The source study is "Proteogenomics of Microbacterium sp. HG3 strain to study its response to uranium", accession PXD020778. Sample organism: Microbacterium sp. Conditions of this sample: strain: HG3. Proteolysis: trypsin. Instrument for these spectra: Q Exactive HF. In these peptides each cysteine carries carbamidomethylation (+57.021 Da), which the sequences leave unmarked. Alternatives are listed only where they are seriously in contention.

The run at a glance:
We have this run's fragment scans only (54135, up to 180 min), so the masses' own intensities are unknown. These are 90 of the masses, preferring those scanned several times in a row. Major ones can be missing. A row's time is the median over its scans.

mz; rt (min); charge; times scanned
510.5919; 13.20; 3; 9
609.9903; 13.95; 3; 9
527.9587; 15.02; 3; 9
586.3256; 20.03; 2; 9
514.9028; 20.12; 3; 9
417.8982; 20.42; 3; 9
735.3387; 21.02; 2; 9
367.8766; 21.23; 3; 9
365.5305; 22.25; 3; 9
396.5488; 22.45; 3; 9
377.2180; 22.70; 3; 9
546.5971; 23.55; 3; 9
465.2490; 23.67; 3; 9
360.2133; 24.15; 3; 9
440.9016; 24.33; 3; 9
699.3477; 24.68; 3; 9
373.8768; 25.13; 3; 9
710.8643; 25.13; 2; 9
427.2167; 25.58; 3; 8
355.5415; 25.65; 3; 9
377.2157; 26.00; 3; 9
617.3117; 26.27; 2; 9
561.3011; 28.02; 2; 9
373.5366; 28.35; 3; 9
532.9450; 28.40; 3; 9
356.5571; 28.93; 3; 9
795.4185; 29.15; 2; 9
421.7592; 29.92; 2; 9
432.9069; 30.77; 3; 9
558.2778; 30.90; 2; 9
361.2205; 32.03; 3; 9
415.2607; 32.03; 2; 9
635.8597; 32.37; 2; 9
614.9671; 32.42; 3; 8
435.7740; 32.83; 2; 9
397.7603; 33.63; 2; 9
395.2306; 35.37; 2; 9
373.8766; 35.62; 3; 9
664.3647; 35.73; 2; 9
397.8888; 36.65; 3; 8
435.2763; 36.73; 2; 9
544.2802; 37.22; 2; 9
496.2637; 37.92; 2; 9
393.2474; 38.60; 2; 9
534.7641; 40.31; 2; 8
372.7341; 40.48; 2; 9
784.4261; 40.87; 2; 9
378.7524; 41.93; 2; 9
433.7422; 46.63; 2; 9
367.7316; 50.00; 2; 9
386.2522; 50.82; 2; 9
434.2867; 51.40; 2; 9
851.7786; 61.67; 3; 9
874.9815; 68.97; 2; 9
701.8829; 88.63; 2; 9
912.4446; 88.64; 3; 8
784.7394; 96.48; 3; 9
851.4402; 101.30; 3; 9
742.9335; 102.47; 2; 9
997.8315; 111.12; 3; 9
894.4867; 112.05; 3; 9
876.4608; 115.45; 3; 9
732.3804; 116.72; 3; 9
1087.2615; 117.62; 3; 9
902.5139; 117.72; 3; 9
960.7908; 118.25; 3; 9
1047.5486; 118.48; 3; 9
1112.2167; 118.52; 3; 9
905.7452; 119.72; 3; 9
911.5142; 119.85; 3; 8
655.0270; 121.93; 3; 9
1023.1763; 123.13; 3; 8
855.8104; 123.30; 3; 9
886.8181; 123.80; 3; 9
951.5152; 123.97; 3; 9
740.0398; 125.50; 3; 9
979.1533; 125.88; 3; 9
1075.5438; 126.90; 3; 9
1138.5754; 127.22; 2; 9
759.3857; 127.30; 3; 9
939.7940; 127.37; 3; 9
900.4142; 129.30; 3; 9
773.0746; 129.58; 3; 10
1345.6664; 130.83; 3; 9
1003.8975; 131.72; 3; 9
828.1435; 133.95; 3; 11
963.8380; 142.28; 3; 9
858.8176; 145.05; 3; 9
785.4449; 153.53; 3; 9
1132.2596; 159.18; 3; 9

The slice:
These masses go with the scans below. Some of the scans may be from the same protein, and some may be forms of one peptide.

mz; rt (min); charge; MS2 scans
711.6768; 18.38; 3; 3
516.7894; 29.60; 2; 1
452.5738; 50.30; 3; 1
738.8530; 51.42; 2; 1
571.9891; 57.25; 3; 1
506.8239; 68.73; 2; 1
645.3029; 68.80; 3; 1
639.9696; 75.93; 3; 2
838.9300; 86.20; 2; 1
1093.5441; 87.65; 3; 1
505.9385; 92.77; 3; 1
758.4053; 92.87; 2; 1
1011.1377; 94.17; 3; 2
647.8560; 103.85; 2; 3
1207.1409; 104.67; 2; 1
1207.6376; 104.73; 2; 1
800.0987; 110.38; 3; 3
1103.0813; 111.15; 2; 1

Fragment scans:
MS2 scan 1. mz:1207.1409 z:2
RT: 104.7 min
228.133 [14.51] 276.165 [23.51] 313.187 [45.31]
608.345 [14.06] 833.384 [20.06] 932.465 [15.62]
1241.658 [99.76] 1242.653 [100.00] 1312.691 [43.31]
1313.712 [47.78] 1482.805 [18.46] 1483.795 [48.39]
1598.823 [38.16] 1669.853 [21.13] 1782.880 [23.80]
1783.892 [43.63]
Matches:
- IAQVAFNADGLAPVIVQQWDTR at M+1 [fairly confident, 85%]
- IAQVAFN[+0.9840]ADGLAPVIVQQWDTR [doubtful, 5%]
Either deamidation, or the instrument picked a heavier isotope.
Assigned peaks for the leading candidate: {"y2 +TR": 276.165, "y6": 833.384, "y7 +V": 932.465, "y10 +PVI": 1241.658, "y11 +A": 1312.691, "y13 +GL": 1482.805, "y16 +NAD": 1782.880, "b3 +IAQ": 313.187, "internal QV": 228.133, "y10 13C": 1242.653, "y16 13C": 1783.892}

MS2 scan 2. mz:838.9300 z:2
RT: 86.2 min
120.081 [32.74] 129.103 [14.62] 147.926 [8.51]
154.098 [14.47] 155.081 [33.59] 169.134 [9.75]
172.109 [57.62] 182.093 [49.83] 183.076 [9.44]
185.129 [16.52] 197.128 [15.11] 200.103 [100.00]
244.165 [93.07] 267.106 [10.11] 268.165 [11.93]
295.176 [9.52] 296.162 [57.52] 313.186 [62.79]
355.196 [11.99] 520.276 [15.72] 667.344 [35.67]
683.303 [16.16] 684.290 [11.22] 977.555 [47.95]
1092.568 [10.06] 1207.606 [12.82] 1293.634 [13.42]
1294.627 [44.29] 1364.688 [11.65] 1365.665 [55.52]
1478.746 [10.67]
Matches:
- QAIASDDPVIFFEPK [fairly confident, 90%]
From: Alpha-ketoacid dehydrogenase subunit beta (NMQ05_09280, A0ACD4B147, Microbacterium maritypicum)
Assigned peaks: {"y2 +PK": 244.165, "y4 +FE": 520.276, "y5 +F": 667.344, "y11": 1293.634, "b2 +QA": 200.103, "b3 +I": 313.186, "y1-H2O": 129.103, "y3-H2O": 355.196, "b2-H2O": 182.093, "b2-NH3": 183.076, "b3-H2O": 295.176, "b3-NH3": 296.162, "b7-H2O": 683.303, "a2": 172.109, "internal PV-CO": 169.134, "internal AI": 185.129, "internal PV": 197.128, "immonium F": 120.081}

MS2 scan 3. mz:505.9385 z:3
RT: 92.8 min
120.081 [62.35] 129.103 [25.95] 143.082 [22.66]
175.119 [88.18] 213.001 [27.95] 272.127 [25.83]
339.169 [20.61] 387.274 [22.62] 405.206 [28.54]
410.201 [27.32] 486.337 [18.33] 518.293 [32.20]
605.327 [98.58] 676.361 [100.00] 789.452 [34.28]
Matches:
- EAGVAAEVIASITER [fairly confident, 90%]
From: Alpha-ketoacid dehydrogenase subunit beta (NMQ05_09280, A0ACD4B147, Microbacterium maritypicum)
Assigned peaks: {"y1 +R": 175.119, "y3 +TE": 405.206, "y4 +I": 518.293, "y5 +S": 605.327, "y6 +A": 676.361, "y7 +I": 789.452, "b4-H2O": 339.169, "b5-H2O": 410.201, "internal AA": 143.082, "internal AAE": 272.127}

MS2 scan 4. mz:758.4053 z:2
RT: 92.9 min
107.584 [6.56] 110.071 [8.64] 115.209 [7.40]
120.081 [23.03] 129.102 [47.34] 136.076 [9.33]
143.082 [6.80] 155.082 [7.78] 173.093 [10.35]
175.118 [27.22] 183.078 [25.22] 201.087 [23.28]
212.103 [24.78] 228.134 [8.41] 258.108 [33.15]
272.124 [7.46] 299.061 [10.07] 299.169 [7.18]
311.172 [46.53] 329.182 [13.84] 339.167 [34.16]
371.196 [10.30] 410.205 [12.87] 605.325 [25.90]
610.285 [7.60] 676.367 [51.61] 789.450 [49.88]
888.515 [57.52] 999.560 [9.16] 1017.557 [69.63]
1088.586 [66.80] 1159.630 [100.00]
The same neutral mass as scan 3, in a different charge state and at about the same time. Recurring here: that scan's y1, y5, y6 and y7.
Matches:
- EAGVAAEVIASITER [confident, 99%]
From: Alpha-ketoacid dehydrogenase subunit beta (NMQ05_09280, A0ACD4B147, Microbacterium maritypicum)
Assigned peaks: {"y1 +R": 175.118, "y5": 605.325, "y6 +A": 676.367, "y7 +I": 789.450, "y8 +V": 888.515, "y9 +E": 1017.557, "y10 +A": 1088.586, "y11 +A": 1159.630, "b2 +EA": 201.087, "b3 +G": 258.108, "b2-H2O": 183.078, "b4-H2O": 339.167, "b5-H2O": 410.205, "b7-H2O": 610.285, "a2": 173.093, "internal AA": 143.082, "internal AGV": 228.134, "internal AAE": 272.124, "internal AGVA": 299.169, "internal VAAE": 371.196}

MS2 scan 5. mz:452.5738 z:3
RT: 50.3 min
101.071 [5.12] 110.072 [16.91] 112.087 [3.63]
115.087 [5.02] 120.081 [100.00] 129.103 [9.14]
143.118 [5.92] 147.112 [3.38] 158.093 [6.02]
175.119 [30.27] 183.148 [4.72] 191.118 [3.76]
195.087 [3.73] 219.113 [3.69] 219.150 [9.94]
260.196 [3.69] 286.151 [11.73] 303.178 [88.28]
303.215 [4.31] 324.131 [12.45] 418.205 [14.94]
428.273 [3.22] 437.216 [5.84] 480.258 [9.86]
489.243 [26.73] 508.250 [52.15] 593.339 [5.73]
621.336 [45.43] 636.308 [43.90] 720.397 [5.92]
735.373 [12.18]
Matches:
- HGELAIVFADQR [confident, 99%]
From: Bifunctional DNA-formamidopyrimidine glycosylase/DNA-(Apurinic or apyrimidinic site) lyase (mutM, A0ACD4B1P3, Microbacterium maritypicum)
Assigned peaks: {"y1 +R": 175.119, "y2 +Q": 303.178, "y3 +D": 418.205, "y4 +A": 489.243, "y5 +F": 636.308, "y6 +V": 735.373, "b2 +HG": 195.087, "b3 +E": 324.131, "b4 +L": 437.216, "b4(2+)": 219.113, "b5 +A": 508.250, "b6 +I": 621.336, "b7 +V": 720.397, "y1-NH3": 158.093, "y2-NH3": 286.151, "a5": 480.258, "a6": 593.339, "immonium Q": 101.071, "immonium H": 110.072, "immonium R-NH3": 112.087, "immonium F": 120.081}

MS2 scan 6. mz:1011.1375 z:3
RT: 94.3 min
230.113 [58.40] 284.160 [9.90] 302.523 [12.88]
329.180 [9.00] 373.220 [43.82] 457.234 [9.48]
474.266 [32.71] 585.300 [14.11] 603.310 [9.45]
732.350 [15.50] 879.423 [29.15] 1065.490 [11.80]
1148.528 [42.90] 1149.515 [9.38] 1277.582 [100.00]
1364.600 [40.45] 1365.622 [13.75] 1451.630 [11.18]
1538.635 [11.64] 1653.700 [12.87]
Matches: no reliable match

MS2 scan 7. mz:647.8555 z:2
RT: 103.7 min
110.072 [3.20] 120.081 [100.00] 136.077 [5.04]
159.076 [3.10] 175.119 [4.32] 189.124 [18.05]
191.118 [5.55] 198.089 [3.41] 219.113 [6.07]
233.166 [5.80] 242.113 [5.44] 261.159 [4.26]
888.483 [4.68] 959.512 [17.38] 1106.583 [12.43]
Matches:
- FALEKDLAAFIG [fairly confident, 90%]
From: Thioredoxin (trxA, A0ACD4B5X6, Microbacterium maritypicum)
Assigned peaks: {"y2 +IG": 189.124, "b2 +FA": 219.113, "b8": 888.483, "b9 +A": 959.512, "b10 +F": 1106.583, "a2": 191.118, "internal FI-CO": 233.166, "internal FI": 261.159, "immonium F": 120.081}

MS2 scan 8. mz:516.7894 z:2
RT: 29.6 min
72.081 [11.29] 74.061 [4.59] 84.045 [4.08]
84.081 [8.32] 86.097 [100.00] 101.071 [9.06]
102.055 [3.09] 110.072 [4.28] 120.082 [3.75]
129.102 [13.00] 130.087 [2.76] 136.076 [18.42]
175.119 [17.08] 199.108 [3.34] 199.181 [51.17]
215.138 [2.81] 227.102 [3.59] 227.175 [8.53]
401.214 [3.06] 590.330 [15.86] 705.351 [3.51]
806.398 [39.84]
Matches:
- IITDGSLGTR [fairly confident, 90%]
Assigned peaks: {"y1 +R": 175.119, "y6": 590.330, "y7 +D": 705.351, "y8 +T": 806.398, "b2 +II": 227.175, "a2": 199.181, "internal IT": 215.138, "immonium T": 74.061, "immonium L/I": 86.097}

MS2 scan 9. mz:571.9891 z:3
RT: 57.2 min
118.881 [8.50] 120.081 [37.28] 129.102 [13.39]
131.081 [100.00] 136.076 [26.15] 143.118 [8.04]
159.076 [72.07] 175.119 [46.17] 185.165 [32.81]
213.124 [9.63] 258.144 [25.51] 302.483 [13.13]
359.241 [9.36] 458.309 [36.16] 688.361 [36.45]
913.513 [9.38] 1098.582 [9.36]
Matches:
- SAVIVRGETIDDVLAR [fairly confident, 90%]
From: Diaminopimelate decarboxylase (lysA, A0AAD3X6Q1, Microbacterium maritypicum)
Assigned peaks: {"y1 +R": 175.119, "y3 +LA": 359.241, "y4 +V": 458.309, "y6 +DD": 688.361, "b2 +SA": 159.076, "b3 +V": 258.144, "b9": 913.513, "a2": 131.081}

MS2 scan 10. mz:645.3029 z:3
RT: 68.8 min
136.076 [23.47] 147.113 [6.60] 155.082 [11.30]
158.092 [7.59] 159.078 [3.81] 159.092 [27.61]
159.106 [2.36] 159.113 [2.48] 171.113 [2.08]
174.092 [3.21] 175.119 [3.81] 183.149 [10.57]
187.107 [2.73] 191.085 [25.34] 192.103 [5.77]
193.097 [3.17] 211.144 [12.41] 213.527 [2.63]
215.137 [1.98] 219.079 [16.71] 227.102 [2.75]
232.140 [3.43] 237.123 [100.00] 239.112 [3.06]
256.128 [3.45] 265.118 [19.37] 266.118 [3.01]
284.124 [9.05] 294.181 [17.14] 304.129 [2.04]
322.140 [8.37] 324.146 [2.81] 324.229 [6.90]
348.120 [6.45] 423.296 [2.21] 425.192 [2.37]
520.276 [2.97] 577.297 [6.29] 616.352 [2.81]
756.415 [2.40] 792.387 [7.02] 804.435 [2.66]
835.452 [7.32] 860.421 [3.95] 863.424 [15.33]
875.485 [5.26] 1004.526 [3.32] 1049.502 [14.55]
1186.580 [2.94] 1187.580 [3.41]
Matches:
- M[+15.9949]AELWTHWASQGPEFK [confident, 99%]
Assigned peaks: {"y1 +K": 147.113, "y2 +F": 294.181, "y4 +PE": 520.276, "y5 +G": 577.297, "y7 +SQ": 792.387, "y8 +A": 863.424, "y9 +W": 1049.502, "b2 +M[+15.9949]A": 219.079, "b3 +E": 348.120, "b2-CH4SO": 155.082, "b3-CH4SO": 284.124, "a2": 191.085, "internal WTH": 425.192, "immonium W": 159.092}

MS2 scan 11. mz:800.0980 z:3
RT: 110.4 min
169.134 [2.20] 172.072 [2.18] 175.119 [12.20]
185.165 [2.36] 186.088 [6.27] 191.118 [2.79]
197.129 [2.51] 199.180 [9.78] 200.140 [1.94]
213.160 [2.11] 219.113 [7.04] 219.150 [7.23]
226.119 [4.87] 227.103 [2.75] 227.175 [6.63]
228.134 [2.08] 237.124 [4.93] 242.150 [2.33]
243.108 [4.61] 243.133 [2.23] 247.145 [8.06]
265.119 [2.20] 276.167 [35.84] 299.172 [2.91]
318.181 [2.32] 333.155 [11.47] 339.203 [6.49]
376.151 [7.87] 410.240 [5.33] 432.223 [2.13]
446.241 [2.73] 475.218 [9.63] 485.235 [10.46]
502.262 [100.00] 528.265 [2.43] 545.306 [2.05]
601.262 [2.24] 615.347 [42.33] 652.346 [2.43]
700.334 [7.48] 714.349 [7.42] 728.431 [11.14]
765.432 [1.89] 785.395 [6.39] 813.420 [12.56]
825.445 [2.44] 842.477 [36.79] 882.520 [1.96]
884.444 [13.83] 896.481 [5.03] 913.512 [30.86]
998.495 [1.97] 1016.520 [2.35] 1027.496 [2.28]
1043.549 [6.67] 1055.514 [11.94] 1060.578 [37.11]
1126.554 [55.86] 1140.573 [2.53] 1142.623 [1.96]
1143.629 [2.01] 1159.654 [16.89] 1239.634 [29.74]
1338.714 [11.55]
Matches:
- VPYDPQIAGGGAIVFANLLPETR [confident, 99%]
Assigned peaks: {"y1 +R": 175.119, "y2 +T": 276.167, "y4 +PE": 502.262, "y5 +L": 615.347, "y6 +L": 728.431, "y7 +N": 842.477, "y8 +A": 913.512, "y9 +F": 1060.578, "y10 +V": 1159.654, "b2 +VP": 197.129, "b4 +YD": 475.218, "b6 +PQ": 700.334, "b7 +I": 813.420, "b8 +A": 884.444, "b10 +GG": 998.495, "b11 +G": 1055.514, "b12 +A": 1126.554, "b13 +I": 1239.634, "b14 +V": 1338.714, "y4-NH3": 485.235, "y5-H2O(2+)": 299.172, "y7-NH3": 825.445, "y8-NH3": 896.481, "y9-NH3": 1043.549, "y10-NH3": 1142.623, "a2": 169.134, "internal GGG": 172.072, "internal IV-CO": 185.165, "internal AN": 186.088, "internal FA-CO": 191.118, "internal LL-CO": 199.180, "internal NL-CO": 200.140, "internal IV": 213.160, "internal FA": 219.113, "internal VF-CO": 219.150, "internal PQ": 226.119, "internal PE": 227.103, "internal LL": 227.175, "internal NL": 228.134, "internal QI": 242.150, "internal AGGG": 243.108, "internal VF": 247.145, "internal VFA": 318.181, "internal FAN": 333.155, "internal PQI": 339.203, "internal PYD": 376.151, "internal PQIA": 410.240, "internal VFAN": 432.223, "internal FANL": 446.241, "internal PYDPQ": 601.262, "internal PYDPQI": 714.349, "y10-NH3 13C": 1143.629}

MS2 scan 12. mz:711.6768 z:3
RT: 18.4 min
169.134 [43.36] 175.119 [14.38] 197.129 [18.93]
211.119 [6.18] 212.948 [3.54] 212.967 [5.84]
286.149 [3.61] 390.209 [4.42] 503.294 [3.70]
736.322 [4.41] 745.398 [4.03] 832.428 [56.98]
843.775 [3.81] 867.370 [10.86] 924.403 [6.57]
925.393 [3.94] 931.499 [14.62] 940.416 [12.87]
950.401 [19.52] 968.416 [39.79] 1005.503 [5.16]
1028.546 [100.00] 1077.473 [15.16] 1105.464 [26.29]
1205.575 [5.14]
Matches:
- AERDTYMTHPVSNQLSQR [confident, 99%]
Assigned peaks: {"y1 +R": 175.119, "y3 +SQ": 390.209, "y4 +L": 503.294, "y6 +NQ": 745.398, "y7 +S": 832.428, "y8 +V": 931.499, "y9 +P": 1028.546, "b6": 736.322, "b7 +M": 867.370, "b8 +T": 968.416, "b9 +H": 1105.464, "y2-NH3": 286.149, "b8-H2O": 950.401, "a8": 940.416, "a9": 1077.473, "internal PV-CO": 169.134, "internal PV": 197.129}

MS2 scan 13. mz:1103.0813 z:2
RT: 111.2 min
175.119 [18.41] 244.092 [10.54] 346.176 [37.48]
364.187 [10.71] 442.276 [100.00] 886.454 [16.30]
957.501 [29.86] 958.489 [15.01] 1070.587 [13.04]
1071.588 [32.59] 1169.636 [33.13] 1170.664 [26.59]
Matches:
- YSLIDQDTVVLADLTDPAVR at M+1 [fairly confident, 90%]
Assigned peaks: {"y1 +R": 175.119, "y4 +PAV": 442.276, "y8": 886.454, "y9 +A": 957.501, "y10 +L": 1070.587, "y11 +V": 1169.636, "b3 +YSL": 364.187, "b3-H2O": 346.176, "internal DQ": 244.092, "y10 13C": 1071.588}

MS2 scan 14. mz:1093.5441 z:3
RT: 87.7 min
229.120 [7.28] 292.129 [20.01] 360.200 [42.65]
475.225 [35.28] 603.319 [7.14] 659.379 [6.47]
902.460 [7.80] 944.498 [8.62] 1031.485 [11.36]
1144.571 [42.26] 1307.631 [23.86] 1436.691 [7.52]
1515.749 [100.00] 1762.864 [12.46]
Matches:
- KSTLEVEDEIYQVEVPMEDVVEIKN[+0.9840]GQR at M+1 [fairly confident, 90%]
Assigned peaks: {"y3 +GQR": 360.200, "y4 +N[+0.9840]": 475.225, "y5 +K": 603.319, "y13": 1515.749, "b9": 1031.485, "b10 +I": 1144.571, "b11 +Y": 1307.631, "b15": 1762.864, "internal EV": 229.120, "internal YQ": 292.129}

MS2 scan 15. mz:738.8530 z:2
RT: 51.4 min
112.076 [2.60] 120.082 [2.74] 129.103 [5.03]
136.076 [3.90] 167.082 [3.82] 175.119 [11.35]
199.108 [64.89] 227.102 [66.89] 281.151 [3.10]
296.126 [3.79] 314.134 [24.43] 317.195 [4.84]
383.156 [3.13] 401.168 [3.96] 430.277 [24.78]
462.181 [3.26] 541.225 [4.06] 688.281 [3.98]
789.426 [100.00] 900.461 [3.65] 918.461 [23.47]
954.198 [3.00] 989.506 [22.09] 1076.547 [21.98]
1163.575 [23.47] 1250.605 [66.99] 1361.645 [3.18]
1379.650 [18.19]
Matches: none found

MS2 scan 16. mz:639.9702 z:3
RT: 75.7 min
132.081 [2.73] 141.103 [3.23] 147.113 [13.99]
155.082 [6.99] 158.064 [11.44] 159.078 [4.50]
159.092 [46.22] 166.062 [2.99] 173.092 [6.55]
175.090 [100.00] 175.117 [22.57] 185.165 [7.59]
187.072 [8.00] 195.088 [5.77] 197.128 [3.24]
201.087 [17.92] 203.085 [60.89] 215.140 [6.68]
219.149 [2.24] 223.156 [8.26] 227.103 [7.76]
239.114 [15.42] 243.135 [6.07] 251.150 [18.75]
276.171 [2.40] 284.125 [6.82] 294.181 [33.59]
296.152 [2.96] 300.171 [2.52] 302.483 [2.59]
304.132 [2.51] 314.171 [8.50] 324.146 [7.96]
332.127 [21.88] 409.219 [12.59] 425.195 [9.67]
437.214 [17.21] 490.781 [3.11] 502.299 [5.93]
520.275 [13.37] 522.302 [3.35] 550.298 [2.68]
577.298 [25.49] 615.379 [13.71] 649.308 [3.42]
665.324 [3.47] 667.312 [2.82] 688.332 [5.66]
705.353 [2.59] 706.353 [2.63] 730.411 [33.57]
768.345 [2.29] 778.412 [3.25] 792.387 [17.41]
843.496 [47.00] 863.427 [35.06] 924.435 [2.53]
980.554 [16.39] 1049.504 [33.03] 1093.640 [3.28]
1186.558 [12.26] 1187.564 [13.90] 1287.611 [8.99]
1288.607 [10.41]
Compared with scan 10, this peptide measures about 16.00 Da lighter. Recurring here: that scan's y1, y2, y4, y5, y7, y8 and y9. Moved by the same mass: that scan's b2 to 203.085, b3 to 332.127.
Matches:
- MAELWTHWASQGPEFK [confident, 99%]
Assigned peaks: {"y1 +K": 147.113, "y2 +F": 294.181, "y4 +PE": 520.275, "y5 +G": 577.298, "y6 +Q": 705.353, "y7 +S": 792.387, "y8 +A": 863.427, "y9 +W": 1049.504, "y10 +H": 1186.558, "y11 +T": 1287.611, "b2 +MA": 203.085, "b3 +E": 332.127, "y2-H2O": 276.171, "y6-NH3": 688.332, "a2": 175.090, "a3": 304.132, "internal GP": 155.082, "internal AS": 159.078, "internal AE-CO": 173.092, "internal AE": 201.087, "internal EL-CO": 215.140, "internal PE": 227.103, "internal TH": 239.114, "internal EL": 243.135, "internal GPE": 284.125, "internal HW-CO": 296.152, "internal LW": 300.171, "internal AEL": 314.171, "internal HW": 324.146, "internal WTH": 425.195, "immonium W": 159.092, "y10 13C": 1187.564, "y11 13C": 1288.607}

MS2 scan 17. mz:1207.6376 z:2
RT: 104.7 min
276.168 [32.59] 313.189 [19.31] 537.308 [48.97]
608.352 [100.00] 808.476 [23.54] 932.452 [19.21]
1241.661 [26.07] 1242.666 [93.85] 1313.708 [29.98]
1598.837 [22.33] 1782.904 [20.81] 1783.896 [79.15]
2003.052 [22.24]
Matches:
- IAQVAFNADGLAPVIVQQWDTR at M+2 [tentative, 40%]
- IAQVAFN[+0.9840]ADGLAPVIVQQWDTR at M+1 [doubtful, 15%]
- anything else [tentative, 45%]
Either deamidation, or the instrument picked a heavier isotope.
Assigned peaks for the leading candidate: {"y2 +TR": 276.168, "y7": 932.452, "y10 +PVI": 1241.661, "y16": 1782.904, "b3 +IAQ": 313.189, "y10 13C": 1242.666, "y16 13C": 1783.896}

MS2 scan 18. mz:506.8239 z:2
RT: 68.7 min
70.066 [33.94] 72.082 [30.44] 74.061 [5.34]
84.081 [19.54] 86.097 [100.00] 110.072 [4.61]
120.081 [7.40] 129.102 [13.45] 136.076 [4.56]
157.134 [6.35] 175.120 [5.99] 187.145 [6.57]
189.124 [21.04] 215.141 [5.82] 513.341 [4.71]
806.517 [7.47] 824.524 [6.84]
Matches:
- KIALSPLTLG [tentative, 60%]
- anything else [tentative, 40%]
Assigned peaks: {"y2 +LG": 189.124, "b5": 513.341, "b8 +PLT": 824.524, "b8-H2O": 806.517, "internal LT-CO": 187.145, "internal LT": 215.141, "immonium P": 70.066, "immonium T": 74.061, "immonium K-NH3": 84.081, "immonium L/I": 86.097}

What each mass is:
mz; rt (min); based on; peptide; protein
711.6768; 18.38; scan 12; AERDTYMTHPVSNQLSQR; -
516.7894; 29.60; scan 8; IITDGSLGTR; -
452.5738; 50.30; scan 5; HGELAIVFADQR; mutM
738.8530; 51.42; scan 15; unknown; -
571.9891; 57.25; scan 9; SAVIVRGETIDDVLAR; lysA
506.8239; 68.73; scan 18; KIALSPLTLG (uncertain); -
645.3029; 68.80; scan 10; M[+15.9949]AELWTHWASQGPEFK; -
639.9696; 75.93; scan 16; MAELWTHWASQGPEFK; -
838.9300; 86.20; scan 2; QAIASDDPVIFFEPK; Alpha-ketoacid dehydrogenase subunit beta (A0ACD4B147)
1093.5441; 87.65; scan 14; KSTLEVEDEIYQVEVPMEDVVEIKN[+0.9840]GQR at M+1; -
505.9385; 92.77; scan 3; EAGVAAEVIASITER; Alpha-ketoacid dehydrogenase subunit beta (A0ACD4B147)
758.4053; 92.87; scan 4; EAGVAAEVIASITER; Alpha-ketoacid dehydrogenase subunit beta (A0ACD4B147)
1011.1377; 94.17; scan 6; unknown; -
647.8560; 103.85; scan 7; FALEKDLAAFIG; trxA
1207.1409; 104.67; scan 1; IAQVAFNADGLAPVIVQQWDTR at M+1; -
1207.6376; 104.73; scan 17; IAQVAFNADGLAPVIVQQWDTR at M+2 (only a guess); -
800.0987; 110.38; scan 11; VPYDPQIAGGGAIVFANLLPETR; -
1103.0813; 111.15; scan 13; YSLIDQDTVVLADLTDPAVR at M+1; -

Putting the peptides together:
- Scans 2, 3 and 4: 2 peptides of Alpha-ketoacid dehydrogenase subunit beta (NMQ05_09280, A0ACD4B147, Microbacterium maritypicum). These scans cover residues 160-174 and 268-282 of its 336 residues.